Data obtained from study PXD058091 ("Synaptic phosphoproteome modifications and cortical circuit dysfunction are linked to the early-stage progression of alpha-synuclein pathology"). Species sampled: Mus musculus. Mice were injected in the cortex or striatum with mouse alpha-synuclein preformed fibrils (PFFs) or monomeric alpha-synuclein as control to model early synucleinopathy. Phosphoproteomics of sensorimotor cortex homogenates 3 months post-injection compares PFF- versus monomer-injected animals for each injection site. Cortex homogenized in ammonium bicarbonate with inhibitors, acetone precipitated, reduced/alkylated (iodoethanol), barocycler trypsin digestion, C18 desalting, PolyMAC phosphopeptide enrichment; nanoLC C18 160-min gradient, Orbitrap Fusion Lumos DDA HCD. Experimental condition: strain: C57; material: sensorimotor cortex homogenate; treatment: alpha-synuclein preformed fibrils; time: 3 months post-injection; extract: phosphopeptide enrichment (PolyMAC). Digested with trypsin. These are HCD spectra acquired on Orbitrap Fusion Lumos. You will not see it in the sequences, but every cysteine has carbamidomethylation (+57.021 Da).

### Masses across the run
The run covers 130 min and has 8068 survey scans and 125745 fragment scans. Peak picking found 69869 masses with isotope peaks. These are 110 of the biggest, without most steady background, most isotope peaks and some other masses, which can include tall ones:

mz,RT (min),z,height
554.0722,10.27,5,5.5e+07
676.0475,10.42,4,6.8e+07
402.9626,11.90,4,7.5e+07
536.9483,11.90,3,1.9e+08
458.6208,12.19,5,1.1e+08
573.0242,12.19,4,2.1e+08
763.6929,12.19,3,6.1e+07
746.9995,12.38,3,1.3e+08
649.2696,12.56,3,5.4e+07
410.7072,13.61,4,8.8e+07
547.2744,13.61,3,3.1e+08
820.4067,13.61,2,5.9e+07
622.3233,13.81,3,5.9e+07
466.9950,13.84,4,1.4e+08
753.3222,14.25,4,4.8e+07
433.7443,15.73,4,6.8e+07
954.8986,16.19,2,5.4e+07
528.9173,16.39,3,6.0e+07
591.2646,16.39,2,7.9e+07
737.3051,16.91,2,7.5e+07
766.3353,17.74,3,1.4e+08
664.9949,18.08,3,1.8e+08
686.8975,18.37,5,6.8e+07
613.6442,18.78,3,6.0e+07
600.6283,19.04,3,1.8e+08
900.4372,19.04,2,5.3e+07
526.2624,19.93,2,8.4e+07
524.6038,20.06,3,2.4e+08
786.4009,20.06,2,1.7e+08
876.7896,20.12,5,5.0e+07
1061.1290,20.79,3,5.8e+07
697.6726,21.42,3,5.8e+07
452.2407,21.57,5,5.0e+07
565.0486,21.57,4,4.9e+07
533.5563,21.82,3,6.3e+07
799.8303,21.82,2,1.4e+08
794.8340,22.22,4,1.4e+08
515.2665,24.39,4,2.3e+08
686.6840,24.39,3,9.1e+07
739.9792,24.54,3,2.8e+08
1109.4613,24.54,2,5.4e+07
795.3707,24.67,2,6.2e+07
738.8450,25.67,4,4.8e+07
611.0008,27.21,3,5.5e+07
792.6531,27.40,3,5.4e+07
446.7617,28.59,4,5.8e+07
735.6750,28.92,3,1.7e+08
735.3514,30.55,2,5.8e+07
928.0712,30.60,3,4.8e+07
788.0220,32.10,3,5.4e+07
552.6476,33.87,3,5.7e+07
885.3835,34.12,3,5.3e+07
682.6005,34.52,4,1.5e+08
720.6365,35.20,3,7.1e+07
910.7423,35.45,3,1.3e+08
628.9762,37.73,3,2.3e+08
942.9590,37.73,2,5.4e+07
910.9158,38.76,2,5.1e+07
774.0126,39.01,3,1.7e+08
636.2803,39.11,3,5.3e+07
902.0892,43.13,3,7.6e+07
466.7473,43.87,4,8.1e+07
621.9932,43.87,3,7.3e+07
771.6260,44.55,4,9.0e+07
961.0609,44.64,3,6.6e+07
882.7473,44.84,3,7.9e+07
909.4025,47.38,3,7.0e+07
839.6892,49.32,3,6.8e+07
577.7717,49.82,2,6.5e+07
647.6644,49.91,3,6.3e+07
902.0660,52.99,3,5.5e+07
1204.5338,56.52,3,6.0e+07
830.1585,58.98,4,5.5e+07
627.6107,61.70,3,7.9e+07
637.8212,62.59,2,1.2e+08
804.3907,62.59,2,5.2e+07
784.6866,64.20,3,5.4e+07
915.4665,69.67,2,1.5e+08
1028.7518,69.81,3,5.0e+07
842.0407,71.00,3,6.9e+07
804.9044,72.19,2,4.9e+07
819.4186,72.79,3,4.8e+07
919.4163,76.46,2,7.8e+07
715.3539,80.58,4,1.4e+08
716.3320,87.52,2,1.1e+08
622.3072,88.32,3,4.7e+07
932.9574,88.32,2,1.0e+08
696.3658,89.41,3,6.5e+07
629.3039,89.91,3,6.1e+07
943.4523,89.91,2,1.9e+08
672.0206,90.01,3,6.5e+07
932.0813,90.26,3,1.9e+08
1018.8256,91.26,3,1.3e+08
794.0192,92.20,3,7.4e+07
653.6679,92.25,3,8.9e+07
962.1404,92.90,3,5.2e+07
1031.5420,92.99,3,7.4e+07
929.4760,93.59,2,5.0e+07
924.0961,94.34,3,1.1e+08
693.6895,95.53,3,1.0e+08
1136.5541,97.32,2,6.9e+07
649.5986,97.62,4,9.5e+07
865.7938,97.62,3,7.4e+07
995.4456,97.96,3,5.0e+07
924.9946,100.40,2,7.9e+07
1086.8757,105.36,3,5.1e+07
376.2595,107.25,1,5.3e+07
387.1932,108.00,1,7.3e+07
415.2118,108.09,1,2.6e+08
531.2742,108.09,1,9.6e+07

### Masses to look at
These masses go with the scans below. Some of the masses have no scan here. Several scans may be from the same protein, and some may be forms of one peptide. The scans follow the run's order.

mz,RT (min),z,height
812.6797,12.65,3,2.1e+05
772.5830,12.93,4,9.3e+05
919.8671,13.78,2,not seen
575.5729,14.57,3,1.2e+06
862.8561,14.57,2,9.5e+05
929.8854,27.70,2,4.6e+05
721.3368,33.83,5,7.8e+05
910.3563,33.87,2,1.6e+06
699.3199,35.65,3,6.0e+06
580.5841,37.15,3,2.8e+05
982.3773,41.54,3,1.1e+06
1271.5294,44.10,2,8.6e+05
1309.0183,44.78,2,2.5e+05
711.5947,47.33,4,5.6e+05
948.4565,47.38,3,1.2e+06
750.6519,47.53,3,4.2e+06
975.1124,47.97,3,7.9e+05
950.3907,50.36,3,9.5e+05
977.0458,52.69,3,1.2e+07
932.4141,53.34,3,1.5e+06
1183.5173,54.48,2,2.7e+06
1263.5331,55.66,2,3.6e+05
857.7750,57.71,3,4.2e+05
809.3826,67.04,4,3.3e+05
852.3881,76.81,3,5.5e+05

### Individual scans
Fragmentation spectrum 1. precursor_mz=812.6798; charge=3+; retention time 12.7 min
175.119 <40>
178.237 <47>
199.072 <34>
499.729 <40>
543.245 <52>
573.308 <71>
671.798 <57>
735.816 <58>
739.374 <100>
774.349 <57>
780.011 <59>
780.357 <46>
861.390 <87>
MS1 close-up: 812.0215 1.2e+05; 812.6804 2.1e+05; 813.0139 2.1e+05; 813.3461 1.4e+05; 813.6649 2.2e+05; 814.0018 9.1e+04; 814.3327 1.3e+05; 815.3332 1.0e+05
Interpretation: RVASAESCHSEQQEPS[Phospho]PTAER, probability 0.90
Interpreted peaks: 175.119: y(1); 499.729: b(9)²⁺; 543.245: b(10)²⁺; 573.308: y(5); 671.798: b(12)²⁺; 735.816: b(13)²⁺; 739.374: y(7)-H3PO4; 780.011: parent-H3PO4³⁺; 861.390: b(8)

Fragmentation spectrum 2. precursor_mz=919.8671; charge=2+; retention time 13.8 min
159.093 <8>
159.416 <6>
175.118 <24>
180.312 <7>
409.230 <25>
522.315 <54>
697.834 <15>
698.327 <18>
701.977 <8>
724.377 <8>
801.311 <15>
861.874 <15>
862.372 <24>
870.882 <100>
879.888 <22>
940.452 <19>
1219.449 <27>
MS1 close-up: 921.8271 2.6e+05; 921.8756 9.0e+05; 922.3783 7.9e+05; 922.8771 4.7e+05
Interpretation: GSSDGRGS[Phospho]DSESDLPHR, probability 0.65; alternatively GSS[Phospho]DGRGSDSESDLPHR, probability 0.15; alternatively GS[Phospho]SDGRGSDSESDLPHR, probability 0.10
The doubt is over which residue is modified.
Interpreted peaks (first sequence): 175.118: y(1); 409.230: y(3); 522.315: y(4); 697.834: y(13)-H3PO4²⁺; 724.377: y(6); 801.311: b(9)-H3PO4; 870.882: parent-H3PO4²⁺; 940.452: y(8); 1219.449: b(13)-H3PO4

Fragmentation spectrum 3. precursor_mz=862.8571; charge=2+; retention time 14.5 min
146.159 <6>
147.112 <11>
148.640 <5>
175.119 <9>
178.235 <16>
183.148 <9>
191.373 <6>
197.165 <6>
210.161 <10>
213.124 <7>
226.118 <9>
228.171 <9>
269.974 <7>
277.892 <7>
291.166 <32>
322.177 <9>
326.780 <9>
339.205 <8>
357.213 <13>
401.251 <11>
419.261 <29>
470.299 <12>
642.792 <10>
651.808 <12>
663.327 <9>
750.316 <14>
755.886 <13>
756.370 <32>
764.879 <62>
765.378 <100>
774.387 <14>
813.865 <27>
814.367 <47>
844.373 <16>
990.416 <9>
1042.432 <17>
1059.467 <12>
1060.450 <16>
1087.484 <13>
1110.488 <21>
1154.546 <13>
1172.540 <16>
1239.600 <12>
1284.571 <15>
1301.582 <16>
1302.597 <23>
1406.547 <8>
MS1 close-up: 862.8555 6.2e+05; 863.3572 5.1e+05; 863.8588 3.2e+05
Interpretation: KVELS[Phospho]ES[Phospho]EEDKGSK, probability 0.99
Interpreted peaks: 147.112: y(1); 210.161: b(2)-H2O; 228.171: b(2); 291.166: y(3); 339.205: b(3)-H2O; 357.213: b(3); 401.251: y(4)-H2O; 419.261: y(4); 470.299: b(4); 663.327: y(6); 813.865: parent-H3PO4²⁺; 814.367: parent-H3PO4²⁺ M+1

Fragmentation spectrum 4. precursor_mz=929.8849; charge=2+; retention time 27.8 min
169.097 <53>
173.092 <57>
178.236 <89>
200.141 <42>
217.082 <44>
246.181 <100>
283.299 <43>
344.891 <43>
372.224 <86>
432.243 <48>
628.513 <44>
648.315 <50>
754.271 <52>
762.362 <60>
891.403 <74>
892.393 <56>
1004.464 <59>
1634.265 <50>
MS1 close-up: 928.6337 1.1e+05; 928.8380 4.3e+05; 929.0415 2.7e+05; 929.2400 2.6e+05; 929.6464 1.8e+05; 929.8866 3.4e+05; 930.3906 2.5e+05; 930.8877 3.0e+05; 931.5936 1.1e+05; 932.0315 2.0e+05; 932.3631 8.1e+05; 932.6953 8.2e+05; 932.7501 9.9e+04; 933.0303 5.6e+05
Interpretation: VS[Phospho]EEDQSLENSEADVK, probability 0.60; alternatively VSEEDQS[Phospho]LENSEADVK, probability 0.25
The doubt is over which residue is modified.
Interpreted peaks (first sequence): 169.097: b(2)-H3PO4; 246.181: y(2); 432.243: y(4); 648.315: y(6); 762.362: y(7); 891.403: y(8)

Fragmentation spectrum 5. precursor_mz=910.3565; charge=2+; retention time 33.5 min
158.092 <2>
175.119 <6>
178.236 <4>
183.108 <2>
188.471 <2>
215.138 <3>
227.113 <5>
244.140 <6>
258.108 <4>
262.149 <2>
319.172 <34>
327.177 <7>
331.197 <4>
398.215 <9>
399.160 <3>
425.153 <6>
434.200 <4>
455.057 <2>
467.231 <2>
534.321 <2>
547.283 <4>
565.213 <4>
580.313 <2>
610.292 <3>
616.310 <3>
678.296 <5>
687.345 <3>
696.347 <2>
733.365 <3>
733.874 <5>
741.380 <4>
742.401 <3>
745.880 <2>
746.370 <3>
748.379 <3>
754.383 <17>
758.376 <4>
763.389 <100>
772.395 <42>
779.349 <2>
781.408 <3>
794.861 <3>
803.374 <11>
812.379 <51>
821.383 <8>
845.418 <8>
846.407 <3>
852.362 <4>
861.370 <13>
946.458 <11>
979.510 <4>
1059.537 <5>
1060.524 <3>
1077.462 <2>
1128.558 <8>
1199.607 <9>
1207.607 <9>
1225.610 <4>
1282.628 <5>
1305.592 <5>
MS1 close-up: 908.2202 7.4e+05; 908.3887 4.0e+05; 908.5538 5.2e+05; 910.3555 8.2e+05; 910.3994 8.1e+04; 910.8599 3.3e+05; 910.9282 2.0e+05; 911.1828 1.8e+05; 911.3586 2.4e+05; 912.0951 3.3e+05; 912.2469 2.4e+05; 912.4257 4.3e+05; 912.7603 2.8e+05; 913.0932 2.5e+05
Interpretation: SRT[Phospho]AS[Phospho]LTSAAS[Phospho]IDGSR, probability 0.95
Interpreted peaks: 158.092: y(1)-NH3; 175.119: y(1); 227.113: b(2)-NH3; 244.140: b(2); 262.149: y(2); 319.172: y(3); 327.177: b(3)-H3PO4; 398.215: b(4)-H3PO4; 425.153: b(3); 434.200: y(4); 547.283: y(5); 565.213: b(5)-H3PO4; 616.310: y(6)-H3PO4; 678.296: b(6)-H3PO4; 687.345: y(7)-H3PO4; 758.376: y(8)-H3PO4; 779.349: b(7)-H3PO4; 861.370: parent-H3PO4²⁺; 946.458: y(10)-H3PO4; 1059.537: y(11)-H3PO4

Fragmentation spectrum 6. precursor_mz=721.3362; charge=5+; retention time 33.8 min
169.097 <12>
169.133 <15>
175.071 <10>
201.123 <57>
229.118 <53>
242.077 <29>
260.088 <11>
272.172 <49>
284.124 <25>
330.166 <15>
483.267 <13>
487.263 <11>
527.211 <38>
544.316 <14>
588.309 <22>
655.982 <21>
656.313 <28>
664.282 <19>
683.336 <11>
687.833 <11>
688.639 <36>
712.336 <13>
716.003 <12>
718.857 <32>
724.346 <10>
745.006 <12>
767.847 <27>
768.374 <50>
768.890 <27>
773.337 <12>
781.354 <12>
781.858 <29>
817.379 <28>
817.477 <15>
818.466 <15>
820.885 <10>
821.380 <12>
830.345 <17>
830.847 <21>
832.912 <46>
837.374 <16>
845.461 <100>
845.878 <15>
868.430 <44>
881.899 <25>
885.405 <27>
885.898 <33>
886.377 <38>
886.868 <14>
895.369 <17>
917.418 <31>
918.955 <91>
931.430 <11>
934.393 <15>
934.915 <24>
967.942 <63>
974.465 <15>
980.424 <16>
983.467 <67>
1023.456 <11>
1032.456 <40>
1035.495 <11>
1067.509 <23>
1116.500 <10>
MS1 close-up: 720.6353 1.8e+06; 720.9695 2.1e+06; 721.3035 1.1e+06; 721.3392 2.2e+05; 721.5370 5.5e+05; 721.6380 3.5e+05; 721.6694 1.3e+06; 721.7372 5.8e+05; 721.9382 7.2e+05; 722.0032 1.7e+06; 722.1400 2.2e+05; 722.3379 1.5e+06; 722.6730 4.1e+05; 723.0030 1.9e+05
Interpretation: ASAPRPPPAPADGADPAPVEESEARPDGEGS[Phospho]PSKGR, probability 0.50; alternatively ASAPRPPPAPADGADPAPVEES[Phospho]EARPDGEGSPSKGR, probability 0.05
The doubt is over which residue is modified.
Interpreted peaks (first sequence): 284.124: PAD internal; 483.267: b(5); 527.211: PADGAD internal; 544.316: y(5); 688.639: y(19)³⁺; 820.885: y(16)-H3PO4²⁺; 821.380: y(16)-H3PO4²⁺ M+1; 845.461: b(9); 885.405: y(17)-H3PO4²⁺; 934.393: y(17)²⁺; 983.467: y(19)-H3PO4²⁺; 1023.456: y(19)-H2O²⁺; 1032.456: y(19)²⁺; 1067.509: y(21)-H3PO4²⁺; 1116.500: y(21)²⁺

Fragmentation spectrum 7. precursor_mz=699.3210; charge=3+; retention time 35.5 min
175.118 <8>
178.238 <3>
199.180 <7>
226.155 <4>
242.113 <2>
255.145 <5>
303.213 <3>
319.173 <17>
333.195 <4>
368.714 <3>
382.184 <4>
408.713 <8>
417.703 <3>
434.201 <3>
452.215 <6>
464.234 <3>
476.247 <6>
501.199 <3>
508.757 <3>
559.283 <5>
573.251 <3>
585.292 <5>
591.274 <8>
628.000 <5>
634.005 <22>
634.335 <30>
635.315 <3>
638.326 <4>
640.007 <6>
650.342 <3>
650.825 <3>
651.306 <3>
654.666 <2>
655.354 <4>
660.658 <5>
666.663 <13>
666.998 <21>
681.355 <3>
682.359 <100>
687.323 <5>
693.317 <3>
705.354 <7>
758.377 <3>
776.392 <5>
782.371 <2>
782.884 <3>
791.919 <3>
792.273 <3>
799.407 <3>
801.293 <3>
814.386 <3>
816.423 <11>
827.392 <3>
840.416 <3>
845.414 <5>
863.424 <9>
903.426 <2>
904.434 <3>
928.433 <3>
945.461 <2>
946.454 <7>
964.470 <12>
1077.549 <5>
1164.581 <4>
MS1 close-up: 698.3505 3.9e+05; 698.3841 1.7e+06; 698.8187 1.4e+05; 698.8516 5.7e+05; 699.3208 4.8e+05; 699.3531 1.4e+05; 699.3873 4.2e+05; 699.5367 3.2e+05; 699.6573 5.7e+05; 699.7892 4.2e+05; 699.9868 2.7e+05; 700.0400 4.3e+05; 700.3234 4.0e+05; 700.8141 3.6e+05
Interpretation: LS[Phospho]RS[Phospho]RTASLTSAASIDGSR, probability 0.40; alternatively LS[Phospho]RSRT[Phospho]ASLTSAASIDGSR, probability 0.30; alternatively LSRS[Phospho]RT[Phospho]ASLTSAASIDGSR, probability 0.30
The doubt is over which residue is modified.
Interpreted peaks (first sequence): 175.118: y(1); 319.173: y(3); 382.184: b(6)-H3PO4²⁺; 417.703: b(7)-H3PO4²⁺; 434.201: y(4); 501.199: b(8)-H2O²⁺; 666.663: parent-H3PO4³⁺; 666.998: parent-H3PO4³⁺ M+1; 693.317: parent-H2O³⁺; 705.354: y(7); 758.377: y(8)-H2O; 776.392: y(8); 782.884: b(15)-H3PO4²⁺; 840.416: b(16)-H3PO4²⁺; 845.414: y(9)-H2O; 863.424: y(9); 946.454: y(10)-H2O; 964.470: y(10); 1077.549: y(11); 1164.581: y(12)

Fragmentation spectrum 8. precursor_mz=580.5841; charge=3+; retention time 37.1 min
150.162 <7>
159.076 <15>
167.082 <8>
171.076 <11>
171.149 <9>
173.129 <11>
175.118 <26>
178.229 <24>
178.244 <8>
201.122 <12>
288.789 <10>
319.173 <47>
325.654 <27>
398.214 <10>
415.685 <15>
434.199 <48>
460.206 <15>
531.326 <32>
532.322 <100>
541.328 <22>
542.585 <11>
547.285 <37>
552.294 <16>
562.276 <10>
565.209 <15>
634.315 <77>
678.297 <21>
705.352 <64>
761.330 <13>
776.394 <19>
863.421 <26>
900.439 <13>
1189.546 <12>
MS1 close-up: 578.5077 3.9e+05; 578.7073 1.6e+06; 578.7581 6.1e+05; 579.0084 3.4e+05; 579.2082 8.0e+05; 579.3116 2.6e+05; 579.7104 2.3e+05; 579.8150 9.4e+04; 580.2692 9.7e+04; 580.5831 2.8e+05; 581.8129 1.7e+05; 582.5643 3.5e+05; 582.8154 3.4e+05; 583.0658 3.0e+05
Against scan 5, this peptide measures about 79.97 Da lighter. Shared peaks include that scan's y(1), y(3), y(4) and y(5).
Interpretation: S[Phospho]RTAS[Phospho]LTSAASIDGSR, probability 0.65; alternatively SRT[Phospho]AS[Phospho]LTSAASIDGSR, probability 0.30
The doubt is over which residue is modified.
Interpreted peaks (first sequence): 159.076: SA internal; 173.129: SI-CO internal; 175.118: y(1); 201.122: SI internal; 319.173: y(3); 398.214: b(4)-H3PO4; 434.199: y(4); 547.285: y(5); 565.209: b(5)-H3PO4; 634.315: y(6); 678.297: b(6)-H3PO4; 705.352: y(7); 776.394: y(8); 863.421: y(9)

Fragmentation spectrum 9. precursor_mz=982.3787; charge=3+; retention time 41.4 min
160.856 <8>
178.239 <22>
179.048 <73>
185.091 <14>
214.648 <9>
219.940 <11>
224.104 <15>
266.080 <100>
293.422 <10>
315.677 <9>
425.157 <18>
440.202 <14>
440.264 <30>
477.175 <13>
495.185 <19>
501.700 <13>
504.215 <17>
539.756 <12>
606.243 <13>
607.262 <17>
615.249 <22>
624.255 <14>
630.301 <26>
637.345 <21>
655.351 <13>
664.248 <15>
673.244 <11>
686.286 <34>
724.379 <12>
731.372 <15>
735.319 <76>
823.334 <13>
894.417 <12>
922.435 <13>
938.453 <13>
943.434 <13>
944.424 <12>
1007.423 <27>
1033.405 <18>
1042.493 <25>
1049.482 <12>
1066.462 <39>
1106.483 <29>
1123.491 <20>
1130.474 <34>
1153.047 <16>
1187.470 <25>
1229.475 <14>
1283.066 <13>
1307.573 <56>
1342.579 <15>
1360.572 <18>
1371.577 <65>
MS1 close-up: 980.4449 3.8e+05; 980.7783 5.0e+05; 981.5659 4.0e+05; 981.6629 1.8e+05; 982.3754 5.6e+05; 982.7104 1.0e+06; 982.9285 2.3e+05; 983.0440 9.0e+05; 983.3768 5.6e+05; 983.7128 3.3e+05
Interpretation: S[Phospho]RTLS[Phospho]QS[Phospho]SESGTLPSGPPGHTM[Oxidation]EVSC, probability 0.15; alternatively S[Phospho]RTLS[Phospho]QSS[Phospho]ESGTLPSGPPGHTM[Oxidation]EVSC, probability 0.15; alternatively S[Phospho]RTLS[Phospho]QSSES[Phospho]GTLPSGPPGHTM[Oxidation]EVSC, probability 0.10; alternatively S[Phospho]RTLS[Phospho]QSSESGT[Phospho]LPSGPPGHTM[Oxidation]EVSC, probability 0.05
The doubt is over which residue is modified.
Interpreted peaks (first sequence): 179.048: y(1); 185.091: PS internal; 266.080: y(2); 425.157: b(3); 440.264: b(4)-H3PO4; 495.185: b(8)-H3PO4²⁺; 607.262: b(5)-H3PO4; 686.286: y(13)²⁺; 735.319: b(6)-H3PO4; 1033.405: y(9); 1066.462: y(10)-CH4SO; 1130.474: y(10); 1187.470: y(11); 1307.573: y(13)-CH4SO; 1371.577: y(13)

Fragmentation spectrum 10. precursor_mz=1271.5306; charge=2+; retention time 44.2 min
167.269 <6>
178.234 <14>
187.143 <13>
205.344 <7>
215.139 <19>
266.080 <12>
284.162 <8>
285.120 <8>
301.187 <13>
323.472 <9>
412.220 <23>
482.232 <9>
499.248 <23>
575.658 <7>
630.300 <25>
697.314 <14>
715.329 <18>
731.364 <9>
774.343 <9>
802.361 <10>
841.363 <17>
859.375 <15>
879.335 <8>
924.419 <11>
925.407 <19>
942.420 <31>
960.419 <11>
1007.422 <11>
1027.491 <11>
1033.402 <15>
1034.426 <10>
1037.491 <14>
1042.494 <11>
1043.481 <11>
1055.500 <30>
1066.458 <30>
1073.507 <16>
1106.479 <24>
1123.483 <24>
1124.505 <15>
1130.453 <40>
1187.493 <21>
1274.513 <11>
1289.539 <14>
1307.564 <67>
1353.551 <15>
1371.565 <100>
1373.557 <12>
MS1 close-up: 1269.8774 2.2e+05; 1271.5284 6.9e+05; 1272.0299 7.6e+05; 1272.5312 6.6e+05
Interpretation: TLS[Phospho]QSSESGTLPSGPPGHTM[Oxidation]EVSC, probability 0.50; alternatively TLSQS[Phospho]SESGTLPSGPPGHTM[Oxidation]EVSC, probability 0.15; alternatively TLSQSSES[Phospho]GTLPSGPPGHTM[Oxidation]EVSC, probability 0.15; alternatively TLSQSS[Phospho]ESGTLPSGPPGHTM[Oxidation]EVSC, probability 0.10
The doubt is over which residue is modified.
Interpreted peaks (first sequence): 187.143: a(2); 215.139: b(2); 266.080: y(2); 284.162: b(3)-H3PO4; 412.220: b(4)-H3PO4; 499.248: b(5)-H3PO4; 715.329: b(7)-H3PO4; 802.361: b(8)-H3PO4; 859.375: b(9)-H3PO4; 879.335: y(7); 942.420: b(19)-H2O²⁺; 960.419: b(10)-H3PO4; 1033.402: y(9); 1066.458: y(10)-CH4SO; 1073.507: b(11)-H3PO4; 1123.483: y(11)-CH4SO; 1130.453: y(10); 1187.493: y(11); 1274.513: y(12); 1307.564: y(13)-CH4SO; 1353.551: y(13)-H2O; 1371.565: y(13)

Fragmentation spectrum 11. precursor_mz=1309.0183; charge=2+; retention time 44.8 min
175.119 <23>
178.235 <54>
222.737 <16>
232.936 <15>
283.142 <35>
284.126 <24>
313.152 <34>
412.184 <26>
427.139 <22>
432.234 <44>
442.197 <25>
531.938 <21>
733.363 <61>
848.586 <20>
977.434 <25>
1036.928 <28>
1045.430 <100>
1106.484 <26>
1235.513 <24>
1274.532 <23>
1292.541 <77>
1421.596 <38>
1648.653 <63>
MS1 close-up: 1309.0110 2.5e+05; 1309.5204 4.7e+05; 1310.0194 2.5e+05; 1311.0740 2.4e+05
Interpretation: GAATEPSQEGS[Phospho]TEGEEEDATEAWR, probability 0.50; alternatively GAATEPSQEGST[Phospho]EGEEEDATEAWR, probability 0.30; alternatively GAATEPS[Phospho]QEGSTEGEEEDATEAWR, probability 0.05
The doubt is over which residue is modified.
Interpreted peaks (first sequence): 175.119: y(1); 283.142: b(4)-H2O; 313.152: PSQ internal; 412.184: b(5)-H2O; 432.234: y(3); 442.197: EPSQ internal; 733.363: y(6); 977.434: y(8); 1045.430: y(19)-H3PO4²⁺; 1106.484: y(9); 1235.513: y(10); 1274.532: y(11)-H2O; 1292.541: y(11); 1421.596: y(12); 1648.653: y(15)-H3PO4

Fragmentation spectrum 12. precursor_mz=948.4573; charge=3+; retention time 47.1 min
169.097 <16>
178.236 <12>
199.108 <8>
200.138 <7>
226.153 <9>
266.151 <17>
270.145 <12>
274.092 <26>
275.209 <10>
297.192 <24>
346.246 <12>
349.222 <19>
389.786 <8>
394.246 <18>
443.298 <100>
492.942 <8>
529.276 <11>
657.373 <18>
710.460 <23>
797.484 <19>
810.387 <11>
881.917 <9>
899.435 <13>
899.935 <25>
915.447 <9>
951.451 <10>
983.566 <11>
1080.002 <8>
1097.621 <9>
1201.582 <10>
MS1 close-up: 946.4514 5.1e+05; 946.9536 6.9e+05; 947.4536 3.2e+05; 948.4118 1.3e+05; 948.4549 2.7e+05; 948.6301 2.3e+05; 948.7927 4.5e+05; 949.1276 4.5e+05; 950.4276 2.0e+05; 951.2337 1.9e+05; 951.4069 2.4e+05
Interpretation: KPPAPPS[Phospho]PVQSQS[Phospho]PSTNWSPAVPAKK, probability 0.50; alternatively KPPAPPS[Phospho]PVQS[Phospho]QSPSTNWSPAVPAKK, probability 0.10; alternatively KPPAPPS[Phospho]PVQSQSPS[Phospho]TNWSPAVPAKK, probability 0.10
The doubt is over which residue is modified.
Interpreted peaks (first sequence): 169.097: PA internal; 200.138: AK internal; 226.153: b(2); 266.151: PPA internal; 275.209: y(2); 297.192: PAK internal; 346.246: y(3); 394.246: b(4); 443.298: y(4); 657.373: b(7)-H3PO4; 710.460: y(7); 797.484: y(8); 881.917: b(17)-H3PO4²⁺; 951.451: b(9); 983.566: y(9); 1097.621: y(10)

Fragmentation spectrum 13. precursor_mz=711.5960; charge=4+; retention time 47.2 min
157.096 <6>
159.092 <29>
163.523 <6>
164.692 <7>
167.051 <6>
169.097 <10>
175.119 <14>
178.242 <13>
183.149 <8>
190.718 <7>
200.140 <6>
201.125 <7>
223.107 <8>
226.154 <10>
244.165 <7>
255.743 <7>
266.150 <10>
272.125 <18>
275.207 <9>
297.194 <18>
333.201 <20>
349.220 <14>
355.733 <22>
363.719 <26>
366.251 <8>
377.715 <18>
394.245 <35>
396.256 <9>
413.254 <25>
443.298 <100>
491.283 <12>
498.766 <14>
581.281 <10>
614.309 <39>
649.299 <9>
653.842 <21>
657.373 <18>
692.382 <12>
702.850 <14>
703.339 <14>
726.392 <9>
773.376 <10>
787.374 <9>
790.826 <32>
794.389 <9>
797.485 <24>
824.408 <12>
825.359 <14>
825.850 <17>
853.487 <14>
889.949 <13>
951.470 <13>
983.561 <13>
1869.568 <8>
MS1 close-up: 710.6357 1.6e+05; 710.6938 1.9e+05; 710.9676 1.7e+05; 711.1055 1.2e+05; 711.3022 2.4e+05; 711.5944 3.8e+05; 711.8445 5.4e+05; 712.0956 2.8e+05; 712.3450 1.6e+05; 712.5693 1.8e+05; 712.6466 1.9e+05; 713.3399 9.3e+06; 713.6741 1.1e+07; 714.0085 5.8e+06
Interpretation: KPPAPPS[Phospho]PVQSQS[Phospho]PSTNWSPAVPAKK, probability 0.70; alternatively KPPAPPS[Phospho]PVQSQSPS[Phospho]TNWSPAVPAKK, probability 0.15
The doubt is over which residue is modified.
Interpreted peaks (first sequence): 159.092: W immonium; 226.154: b(2); 266.150: PPA internal; 275.207: y(2); 297.194: PAK internal; 355.733: y(7)²⁺; 366.251: a(4); 377.715: b(8)-H3PO4²⁺; 394.245: b(4); 443.298: y(4); 491.283: b(10)-H3PO4²⁺; 657.373: b(7)-H3PO4; 726.392: y(14)-H3PO4²⁺; 797.485: y(8); 853.487: b(9)-H3PO4; 951.470: b(9); 983.561: y(9)

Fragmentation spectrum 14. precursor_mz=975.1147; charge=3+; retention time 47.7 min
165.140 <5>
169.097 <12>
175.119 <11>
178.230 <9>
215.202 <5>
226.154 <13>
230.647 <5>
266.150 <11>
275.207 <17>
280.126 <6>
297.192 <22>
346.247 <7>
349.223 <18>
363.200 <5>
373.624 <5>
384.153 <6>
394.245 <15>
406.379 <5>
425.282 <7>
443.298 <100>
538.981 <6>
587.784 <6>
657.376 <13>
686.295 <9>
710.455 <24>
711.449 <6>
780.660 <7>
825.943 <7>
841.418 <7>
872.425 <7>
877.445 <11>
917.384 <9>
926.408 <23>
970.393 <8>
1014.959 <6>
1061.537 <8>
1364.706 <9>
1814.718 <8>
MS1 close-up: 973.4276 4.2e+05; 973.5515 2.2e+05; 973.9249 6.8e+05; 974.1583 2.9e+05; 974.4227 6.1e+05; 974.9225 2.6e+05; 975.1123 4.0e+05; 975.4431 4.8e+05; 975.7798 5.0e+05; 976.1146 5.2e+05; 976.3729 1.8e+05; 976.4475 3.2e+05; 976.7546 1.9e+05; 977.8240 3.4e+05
Interpretation: KPPAPPS[Phospho]PVQSQS[Phospho]PSTNWS[Phospho]PAVPAKK, probability 0.40; alternatively KPPAPPS[Phospho]PVQSQSPS[Phospho]TNWS[Phospho]PAVPAKK, probability 0.10; alternatively KPPAPPS[Phospho]PVQS[Phospho]QSPSTNWS[Phospho]PAVPAKK, probability 0.10; alternatively KPPAPPS[Phospho]PVQSQSPST[Phospho]NWS[Phospho]PAVPAKK, probability 0.05
The doubt is over which residue is modified.
Interpreted peaks (first sequence): 169.097: PA internal; 226.154: b(2); 266.150: PPA internal; 275.207: y(2); 297.192: PAK internal; 346.247: y(3); 363.200: PPAP internal; 394.245: b(4); 443.298: y(4); 657.376: b(7)-H3PO4; 686.295: PPS[Phospho]PVQ internal; 710.455: y(7); 877.445: y(8)

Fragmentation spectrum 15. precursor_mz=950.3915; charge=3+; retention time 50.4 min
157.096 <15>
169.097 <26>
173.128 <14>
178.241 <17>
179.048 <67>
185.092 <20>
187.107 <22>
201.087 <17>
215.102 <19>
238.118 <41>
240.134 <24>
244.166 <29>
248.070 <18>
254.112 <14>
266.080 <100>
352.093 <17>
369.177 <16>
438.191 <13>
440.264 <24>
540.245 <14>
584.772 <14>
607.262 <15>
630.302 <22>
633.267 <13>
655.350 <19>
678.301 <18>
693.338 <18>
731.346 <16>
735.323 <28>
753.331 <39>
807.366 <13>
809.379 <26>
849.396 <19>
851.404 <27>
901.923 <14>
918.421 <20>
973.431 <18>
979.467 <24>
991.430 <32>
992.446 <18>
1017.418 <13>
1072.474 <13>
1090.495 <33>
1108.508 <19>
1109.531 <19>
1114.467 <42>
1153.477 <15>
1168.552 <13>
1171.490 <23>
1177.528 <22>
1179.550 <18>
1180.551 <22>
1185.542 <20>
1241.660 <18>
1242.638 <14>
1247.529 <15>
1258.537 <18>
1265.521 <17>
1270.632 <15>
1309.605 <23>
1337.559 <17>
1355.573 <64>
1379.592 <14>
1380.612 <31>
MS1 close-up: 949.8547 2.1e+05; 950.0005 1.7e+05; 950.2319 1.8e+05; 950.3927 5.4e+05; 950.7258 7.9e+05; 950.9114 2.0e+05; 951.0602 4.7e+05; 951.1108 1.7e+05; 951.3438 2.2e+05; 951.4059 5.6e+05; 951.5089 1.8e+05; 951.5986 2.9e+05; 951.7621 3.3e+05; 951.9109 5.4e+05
Interpretation: S[Phospho]RTLSQSSES[Phospho]GTLPSGPPGHTMEVSC, probability 0.15; alternatively S[Phospho]RTLSQSSESGT[Phospho]LPSGPPGHTMEVSC, probability 0.15; alternatively S[Phospho]RTLSQS[Phospho]SESGTLPSGPPGHTMEVSC, probability 0.15; alternatively S[Phospho]RTLSQSS[Phospho]ESGTLPSGPPGHTMEVSC, probability 0.10
The doubt is over which residue is modified.
Interpreted peaks (first sequence): 179.048: y(1); 248.070: y(2)-H2O; 266.080: y(2); 440.264: b(4)-H3PO4; 607.262: b(5)-H2O; 655.350: b(6)-H3PO4; 678.301: y(13)²⁺; 735.323: b(6)-H2O; 753.331: b(6); 1017.418: y(9); 1114.467: y(10); 1153.477: y(11)-H2O; 1171.490: y(11); 1258.537: y(12); 1337.559: y(13)-H2O; 1355.573: y(13)

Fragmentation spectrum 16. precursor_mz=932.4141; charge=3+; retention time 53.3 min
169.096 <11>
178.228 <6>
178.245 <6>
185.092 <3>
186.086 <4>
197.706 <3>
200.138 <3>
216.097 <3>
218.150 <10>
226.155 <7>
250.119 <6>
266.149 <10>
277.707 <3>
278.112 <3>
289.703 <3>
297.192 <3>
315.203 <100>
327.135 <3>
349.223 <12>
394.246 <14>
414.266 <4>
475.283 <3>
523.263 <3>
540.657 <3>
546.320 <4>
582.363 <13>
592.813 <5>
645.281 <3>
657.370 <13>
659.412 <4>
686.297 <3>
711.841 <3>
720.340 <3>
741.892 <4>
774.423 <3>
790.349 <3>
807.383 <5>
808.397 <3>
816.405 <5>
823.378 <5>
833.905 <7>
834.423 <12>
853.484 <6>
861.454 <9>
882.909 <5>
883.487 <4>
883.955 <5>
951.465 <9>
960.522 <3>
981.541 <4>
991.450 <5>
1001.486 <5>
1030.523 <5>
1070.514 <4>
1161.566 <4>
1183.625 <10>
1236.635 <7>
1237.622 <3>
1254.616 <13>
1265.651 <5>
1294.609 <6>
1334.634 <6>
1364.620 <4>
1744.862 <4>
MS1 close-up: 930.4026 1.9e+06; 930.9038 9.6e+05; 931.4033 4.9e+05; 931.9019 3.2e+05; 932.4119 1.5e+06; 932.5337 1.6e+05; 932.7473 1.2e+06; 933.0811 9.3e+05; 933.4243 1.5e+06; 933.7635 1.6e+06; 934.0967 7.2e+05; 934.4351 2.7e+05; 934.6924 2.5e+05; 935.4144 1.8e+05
Interpretation: KPPAPPS[Phospho]PVQSQS[Phospho]PSTNWS[Phospho]PAVPAK, probability 0.65; alternatively KPPAPPS[Phospho]PVQSQS[Phospho]PS[Phospho]TNWSPAVPAK, probability 0.10; alternatively KPPAPPS[Phospho]PVQSQS[Phospho]PST[Phospho]NWSPAVPAK, probability 0.05
The doubt is over which residue is modified.
Interpreted peaks (first sequence): 169.096: PA internal; 185.092: PS internal; 200.138: y(2)-H2O; 216.097: QS internal; 218.150: y(2); 226.155: b(2); 266.149: PPA internal; 297.192: y(3)-H2O; 315.203: y(3); 394.246: b(4); 414.266: y(4); 582.363: y(6); 657.370: b(7)-H3PO4; 853.484: b(9)-H3PO4; 951.465: b(9); 981.541: b(10)-H3PO4; 1236.635: y(12)-H3PO4; 1294.609: b(12); 1334.634: y(12)

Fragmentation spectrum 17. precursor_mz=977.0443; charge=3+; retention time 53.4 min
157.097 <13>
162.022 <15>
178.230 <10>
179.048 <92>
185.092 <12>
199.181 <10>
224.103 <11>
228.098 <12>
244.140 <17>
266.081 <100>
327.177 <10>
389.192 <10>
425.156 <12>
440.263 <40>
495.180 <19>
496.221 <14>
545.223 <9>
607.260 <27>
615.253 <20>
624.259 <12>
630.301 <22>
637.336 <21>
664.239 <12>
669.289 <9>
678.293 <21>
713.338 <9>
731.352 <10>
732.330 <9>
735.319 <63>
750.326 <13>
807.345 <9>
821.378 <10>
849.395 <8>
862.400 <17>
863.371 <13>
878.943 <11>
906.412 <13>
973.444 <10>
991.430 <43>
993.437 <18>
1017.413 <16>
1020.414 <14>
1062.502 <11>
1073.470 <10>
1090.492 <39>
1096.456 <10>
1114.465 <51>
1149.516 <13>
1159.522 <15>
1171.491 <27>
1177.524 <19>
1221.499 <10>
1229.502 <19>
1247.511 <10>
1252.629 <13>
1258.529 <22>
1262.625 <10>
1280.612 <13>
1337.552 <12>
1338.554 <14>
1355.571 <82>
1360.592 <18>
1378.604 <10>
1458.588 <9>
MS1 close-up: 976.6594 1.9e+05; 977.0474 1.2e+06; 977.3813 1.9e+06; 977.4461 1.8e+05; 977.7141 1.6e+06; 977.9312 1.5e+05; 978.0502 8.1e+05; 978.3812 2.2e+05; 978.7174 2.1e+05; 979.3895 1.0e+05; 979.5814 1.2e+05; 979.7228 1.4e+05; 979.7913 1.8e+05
Interpretation: SRT[Phospho]LS[Phospho]QS[Phospho]SESGTLPSGPPGHTMEVSC, probability 0.15; alternatively SRT[Phospho]LS[Phospho]QSS[Phospho]ESGTLPSGPPGHTMEVSC, probability 0.15; alternatively S[Phospho]RTLS[Phospho]QS[Phospho]SESGTLPSGPPGHTMEVSC, probability 0.15; alternatively S[Phospho]RTLS[Phospho]QSS[Phospho]ESGTLPSGPPGHTMEVSC, probability 0.15
The doubt is over which residue is modified.
Interpreted peaks (first sequence): 157.097: PS-CO internal; 179.048: y(1); 185.092: PS internal; 244.140: b(2); 266.081: y(2); 327.177: b(3)-H3PO4; 389.192: PPGH internal; 425.156: b(3); 440.263: b(4)-H3PO4; 495.180: b(8)-H3PO4²⁺; 607.260: b(5)-H3PO4; 669.289: y(13)-H2O²⁺; 678.293: y(13)²⁺; 735.319: b(6)-H3PO4; 1017.413: y(9); 1096.456: y(10)-H2O; 1114.465: y(10); 1171.491: y(11); 1258.529: y(12); 1337.552: y(13)-H2O; 1338.554: y(13)-H2O M+1; 1355.571: y(13)

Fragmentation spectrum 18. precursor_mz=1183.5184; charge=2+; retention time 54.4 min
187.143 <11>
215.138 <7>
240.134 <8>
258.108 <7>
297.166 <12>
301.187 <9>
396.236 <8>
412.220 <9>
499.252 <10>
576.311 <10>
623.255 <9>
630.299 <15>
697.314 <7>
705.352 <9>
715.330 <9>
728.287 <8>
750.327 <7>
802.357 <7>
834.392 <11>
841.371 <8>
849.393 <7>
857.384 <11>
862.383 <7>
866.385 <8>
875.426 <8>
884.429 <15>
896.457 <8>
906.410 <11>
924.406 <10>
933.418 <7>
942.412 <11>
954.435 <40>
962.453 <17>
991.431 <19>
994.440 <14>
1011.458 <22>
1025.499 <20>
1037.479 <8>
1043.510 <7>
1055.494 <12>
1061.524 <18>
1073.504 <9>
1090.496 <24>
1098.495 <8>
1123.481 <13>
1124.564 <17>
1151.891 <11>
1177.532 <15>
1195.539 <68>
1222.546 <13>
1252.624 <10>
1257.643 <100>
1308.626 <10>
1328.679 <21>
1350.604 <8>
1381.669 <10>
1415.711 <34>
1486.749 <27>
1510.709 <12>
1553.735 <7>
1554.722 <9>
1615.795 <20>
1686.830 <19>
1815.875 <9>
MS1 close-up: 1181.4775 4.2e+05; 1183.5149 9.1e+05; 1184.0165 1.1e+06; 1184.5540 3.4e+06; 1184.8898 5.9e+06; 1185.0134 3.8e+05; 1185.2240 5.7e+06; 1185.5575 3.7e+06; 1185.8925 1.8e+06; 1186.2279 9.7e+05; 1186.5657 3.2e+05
Interpretation: TLS[Phospho]QSSESGTLPSGPPGHTMEVS, probability 0.35; alternatively TLSQS[Phospho]SESGTLPSGPPGHTMEVS, probability 0.30; alternatively TLSQSS[Phospho]ESGTLPSGPPGHTMEVS, probability 0.20
The doubt is over which residue is modified.
Interpreted peaks (first sequence): 187.143: a(2); 215.138: b(2); 412.220: b(4)-H3PO4; 499.252: b(5)-H3PO4; 705.352: y(14)²⁺; 715.330: b(7)-H3PO4; 802.357: b(8)-H3PO4; 857.384: y(8); 942.412: b(19)-H2O²⁺; 954.435: y(9); 1011.458: y(10); 1073.504: b(11)-H3PO4; 1098.495: y(11); 1177.532: y(12)-H2O; 1195.539: y(12); 1308.626: y(13); 1553.735: y(16)

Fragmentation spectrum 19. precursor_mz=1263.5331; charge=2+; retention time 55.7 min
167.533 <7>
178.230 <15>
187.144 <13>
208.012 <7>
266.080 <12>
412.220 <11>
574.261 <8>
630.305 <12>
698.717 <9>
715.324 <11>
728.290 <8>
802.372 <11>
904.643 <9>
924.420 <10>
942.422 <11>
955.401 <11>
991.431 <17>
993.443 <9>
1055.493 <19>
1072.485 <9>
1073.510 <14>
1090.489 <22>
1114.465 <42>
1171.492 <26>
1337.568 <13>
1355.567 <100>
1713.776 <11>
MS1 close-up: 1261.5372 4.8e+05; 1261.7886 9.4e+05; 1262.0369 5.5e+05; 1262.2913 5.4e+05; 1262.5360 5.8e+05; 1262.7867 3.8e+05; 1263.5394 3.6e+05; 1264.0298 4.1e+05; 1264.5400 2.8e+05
Interpretation: TLS[Phospho]QSSESGTLPSGPPGHTMEVSC, probability 0.20; alternatively TLSQSS[Phospho]ESGTLPSGPPGHTMEVSC, probability 0.20; alternatively T[Phospho]LSQSSESGTLPSGPPGHTMEVSC, probability 0.20; alternatively TLSQS[Phospho]SESGTLPSGPPGHTMEVSC, probability 0.15
The doubt is over which residue is modified.
Interpreted peaks (first sequence): 187.144: a(2); 266.080: y(2); 412.220: b(4)-H3PO4; 715.324: b(7)-H3PO4; 802.372: b(8)-H3PO4; 942.422: b(19)-H2O²⁺; 1073.510: b(11)-H3PO4; 1114.465: y(10); 1171.492: b(11); 1337.568: b(13)-H2O; 1355.567: b(13); 1713.776: y(17)

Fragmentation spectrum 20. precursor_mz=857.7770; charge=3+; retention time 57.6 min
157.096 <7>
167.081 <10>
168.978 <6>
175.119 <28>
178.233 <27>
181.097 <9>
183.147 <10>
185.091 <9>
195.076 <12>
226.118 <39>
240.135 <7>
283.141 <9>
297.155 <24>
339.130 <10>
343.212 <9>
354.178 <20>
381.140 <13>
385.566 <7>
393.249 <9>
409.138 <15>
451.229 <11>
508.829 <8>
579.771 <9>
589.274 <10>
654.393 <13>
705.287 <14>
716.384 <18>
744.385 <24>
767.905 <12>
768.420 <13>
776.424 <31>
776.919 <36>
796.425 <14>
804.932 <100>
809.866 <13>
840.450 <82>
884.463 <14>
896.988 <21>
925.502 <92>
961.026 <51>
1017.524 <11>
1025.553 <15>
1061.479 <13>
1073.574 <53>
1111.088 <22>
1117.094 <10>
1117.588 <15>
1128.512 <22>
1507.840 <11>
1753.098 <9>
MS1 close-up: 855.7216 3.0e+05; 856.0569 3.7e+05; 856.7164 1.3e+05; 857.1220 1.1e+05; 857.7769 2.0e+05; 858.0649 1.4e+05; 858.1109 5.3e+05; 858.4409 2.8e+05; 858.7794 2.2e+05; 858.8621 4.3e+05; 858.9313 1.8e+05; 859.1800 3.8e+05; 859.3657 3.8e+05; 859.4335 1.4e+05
Interpretation: LHRY[Phospho]GAITFGNVQKSIPASFGAR as its M+1 isotope, probability 0.50
Interpreted peaks: 175.119: y(1); 716.384: y(14)²⁺; 840.450: y(16)²⁺; 896.988: y(17)²⁺; 961.026: y(19)²⁺; 1017.524: b(18)²⁺

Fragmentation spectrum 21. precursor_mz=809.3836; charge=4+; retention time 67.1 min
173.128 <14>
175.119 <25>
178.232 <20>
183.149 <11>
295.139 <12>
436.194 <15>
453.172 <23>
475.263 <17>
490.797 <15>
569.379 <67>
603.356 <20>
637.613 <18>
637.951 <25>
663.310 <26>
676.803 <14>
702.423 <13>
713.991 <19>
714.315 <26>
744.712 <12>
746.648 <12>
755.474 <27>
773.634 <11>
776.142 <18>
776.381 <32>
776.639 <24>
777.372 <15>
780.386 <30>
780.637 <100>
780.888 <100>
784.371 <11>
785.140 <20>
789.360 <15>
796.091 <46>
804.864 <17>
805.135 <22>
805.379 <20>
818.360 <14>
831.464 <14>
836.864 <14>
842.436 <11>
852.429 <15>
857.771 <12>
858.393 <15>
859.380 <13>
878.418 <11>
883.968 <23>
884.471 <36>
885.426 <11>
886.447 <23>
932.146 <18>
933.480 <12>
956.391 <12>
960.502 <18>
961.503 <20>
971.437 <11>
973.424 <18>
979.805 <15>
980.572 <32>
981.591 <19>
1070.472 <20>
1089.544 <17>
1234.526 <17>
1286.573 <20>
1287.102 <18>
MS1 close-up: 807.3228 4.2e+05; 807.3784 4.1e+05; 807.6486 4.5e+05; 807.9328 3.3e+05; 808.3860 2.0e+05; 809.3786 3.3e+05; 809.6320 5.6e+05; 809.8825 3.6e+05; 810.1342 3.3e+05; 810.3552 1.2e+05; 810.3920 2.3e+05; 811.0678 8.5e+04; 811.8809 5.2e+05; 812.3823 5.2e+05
Interpretation: HGEEPLPSEEEHCSVVEVTEEEVKNSVR, probability 0.90
Interpreted peaks: 175.119: y(1); 453.172: b(4); 475.263: y(4); 603.356: y(5); 663.310: b(6); 702.423: y(6); 804.864: parent-H2O⁴⁺; 805.135: parent-NH3⁴⁺; 805.379: parent-NH3⁴⁺ M+1; 831.464: y(7); 852.429: y(15)²⁺; 960.502: y(8); 961.503: y(8) M+1; 973.424: b(17)²⁺; 1089.544: y(9); 1234.526: b(11); 1286.573: y(22)²⁺

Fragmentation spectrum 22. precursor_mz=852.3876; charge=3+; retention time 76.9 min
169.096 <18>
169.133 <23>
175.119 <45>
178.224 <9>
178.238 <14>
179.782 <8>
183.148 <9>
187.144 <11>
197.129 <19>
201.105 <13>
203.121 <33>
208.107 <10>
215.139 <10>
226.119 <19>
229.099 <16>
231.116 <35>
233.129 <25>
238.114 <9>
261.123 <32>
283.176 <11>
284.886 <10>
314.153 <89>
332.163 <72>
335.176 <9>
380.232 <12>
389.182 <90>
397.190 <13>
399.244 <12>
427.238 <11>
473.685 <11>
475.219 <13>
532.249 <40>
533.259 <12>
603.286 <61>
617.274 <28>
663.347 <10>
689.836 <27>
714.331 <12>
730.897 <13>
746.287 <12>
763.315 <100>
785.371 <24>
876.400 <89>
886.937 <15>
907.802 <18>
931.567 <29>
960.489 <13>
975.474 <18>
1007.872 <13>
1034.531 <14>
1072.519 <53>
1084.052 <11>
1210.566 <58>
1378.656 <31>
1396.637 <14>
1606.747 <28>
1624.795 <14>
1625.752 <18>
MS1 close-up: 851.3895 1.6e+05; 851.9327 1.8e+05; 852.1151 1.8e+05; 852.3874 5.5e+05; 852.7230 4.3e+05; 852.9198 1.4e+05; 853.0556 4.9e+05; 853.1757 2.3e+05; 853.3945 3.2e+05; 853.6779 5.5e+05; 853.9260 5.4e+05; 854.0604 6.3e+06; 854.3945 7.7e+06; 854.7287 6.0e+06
Interpretation: VMTIPYQPMPASS[Phospho]PVICAGGQDR, probability 0.80; alternatively VMTIPYQPMPAS[Phospho]SPVICAGGQDR, probability 0.15
The doubt is over which residue is modified.
Interpreted peaks (first sequence): 169.096: PA internal; 169.133: PV-CO internal; 175.119: y(1); 187.144: TI-CO internal; 197.129: PV internal; 201.105: PM-CO internal; 203.121: a(2); 215.139: TI internal; 226.119: QP internal; 229.099: PM internal; 231.116: b(2); 233.129: PY-CO internal; 238.114: y(4)²⁺; 261.123: PY internal; 314.153: b(3)-H2O; 332.163: b(3); 389.182: PYQ internal; 397.190: PMPA internal; 427.238: b(4)-H2O; 532.249: y(5); 603.286: y(6); 617.274: PYQPM internal; 714.331: PYQPMP internal; 746.287: y(7)-NH3; 763.315: y(7); 876.400: y(8); 975.474: y(9); 1072.519: y(10)

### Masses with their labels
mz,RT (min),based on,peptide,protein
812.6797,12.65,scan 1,RVASAESCHSEQQEPS[Phospho]PTAER,Aagab
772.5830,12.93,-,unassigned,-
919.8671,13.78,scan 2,GSSDGRGS[Phospho]DSESDLPHR (site uncertain),Limch1
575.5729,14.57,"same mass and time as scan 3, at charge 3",KVELS[Phospho]ES[Phospho]EEDKGSK,Srrm1
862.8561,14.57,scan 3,KVELS[Phospho]ES[Phospho]EEDKGSK,Srrm1
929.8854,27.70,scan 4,VS[Phospho]EEDQSLENSEADVK (site uncertain),Abca2
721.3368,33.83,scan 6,ASAPRPPPAPADGADPAPVEESEARPDGEGS[Phospho]PSKGR (uncertain),"Bcr, if the peptide is right"
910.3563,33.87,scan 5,SRT[Phospho]AS[Phospho]LTSAAS[Phospho]IDGSR,Ndrg2
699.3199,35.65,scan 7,LS[Phospho]RS[Phospho]RTASLTSAASIDGSR (site uncertain),Ndrg2
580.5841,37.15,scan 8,S[Phospho]RTAS[Phospho]LTSAASIDGSR (site uncertain),Ndrg2
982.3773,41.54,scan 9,S[Phospho]RTLS[Phospho]QS[Phospho]SESGTLPSGPPGHTM[Oxidation]EVSC (only a guess),"Ndrg2, if the peptide is right"
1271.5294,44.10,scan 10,TLS[Phospho]QSSESGTLPSGPPGHTM[Oxidation]EVSC (site uncertain),Ndrg2
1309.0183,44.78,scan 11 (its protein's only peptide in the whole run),GAATEPSQEGS[Phospho]TEGEEEDATEAWR (site uncertain),Mon1a (rests on one peptide)
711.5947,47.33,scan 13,KPPAPPS[Phospho]PVQSQS[Phospho]PSTNWSPAVPAKK (site uncertain),Srrm1
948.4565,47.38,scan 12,KPPAPPS[Phospho]PVQSQS[Phospho]PSTNWSPAVPAKK (only a guess),"Srrm1, if the peptide is right"
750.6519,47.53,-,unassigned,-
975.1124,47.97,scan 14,KPPAPPS[Phospho]PVQSQS[Phospho]PSTNWS[Phospho]PAVPAKK (only a guess),"Srrm1, if the peptide is right"
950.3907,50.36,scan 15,S[Phospho]RTLSQSSES[Phospho]GTLPSGPPGHTMEVSC (only a guess),"Ndrg2, if the peptide is right"
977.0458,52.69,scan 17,SRT[Phospho]LS[Phospho]QS[Phospho]SESGTLPSGPPGHTMEVSC (only a guess),"Ndrg2, if the peptide is right"
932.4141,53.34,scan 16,KPPAPPS[Phospho]PVQSQS[Phospho]PSTNWS[Phospho]PAVPAK (uncertain),"Srrm1, if the peptide is right"
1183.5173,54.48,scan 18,TLS[Phospho]QSSESGTLPSGPPGHTMEVS (site uncertain),Ndrg2
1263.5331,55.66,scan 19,TLS[Phospho]QSSESGTLPSGPPGHTMEVSC (only a guess),"Ndrg2, if the peptide is right"
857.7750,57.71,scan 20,LHRY[Phospho]GAITFGNVQKSIPASFGAR as its M+1 isotope (uncertain),"Abca2, if the peptide is right"
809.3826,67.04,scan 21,HGEEPLPSEEEHCSVVEVTEEEVKNSVR,Camkk1
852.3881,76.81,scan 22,VMTIPYQPMPASS[Phospho]PVICAGGQDR (site uncertain),Pcbp1

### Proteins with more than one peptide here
- Scans 3 and 13: 2 peptides of Serine/arginine repetitive matrix protein 1 (Srrm1, Q52KI8). These scans cover residues 457-470 and 804-829 of its 946 residues. Scans 12, 14 and 16 may belong here too.
- Scans 5, 7, 8, 10 and 18: 4 peptides of Protein NDRG2 (Ndrg2, Q9QYG0). These scans cover residues 325-343 and 348-371 of its 371 residues. Scans 9, 15, 17 and 19 may belong here too.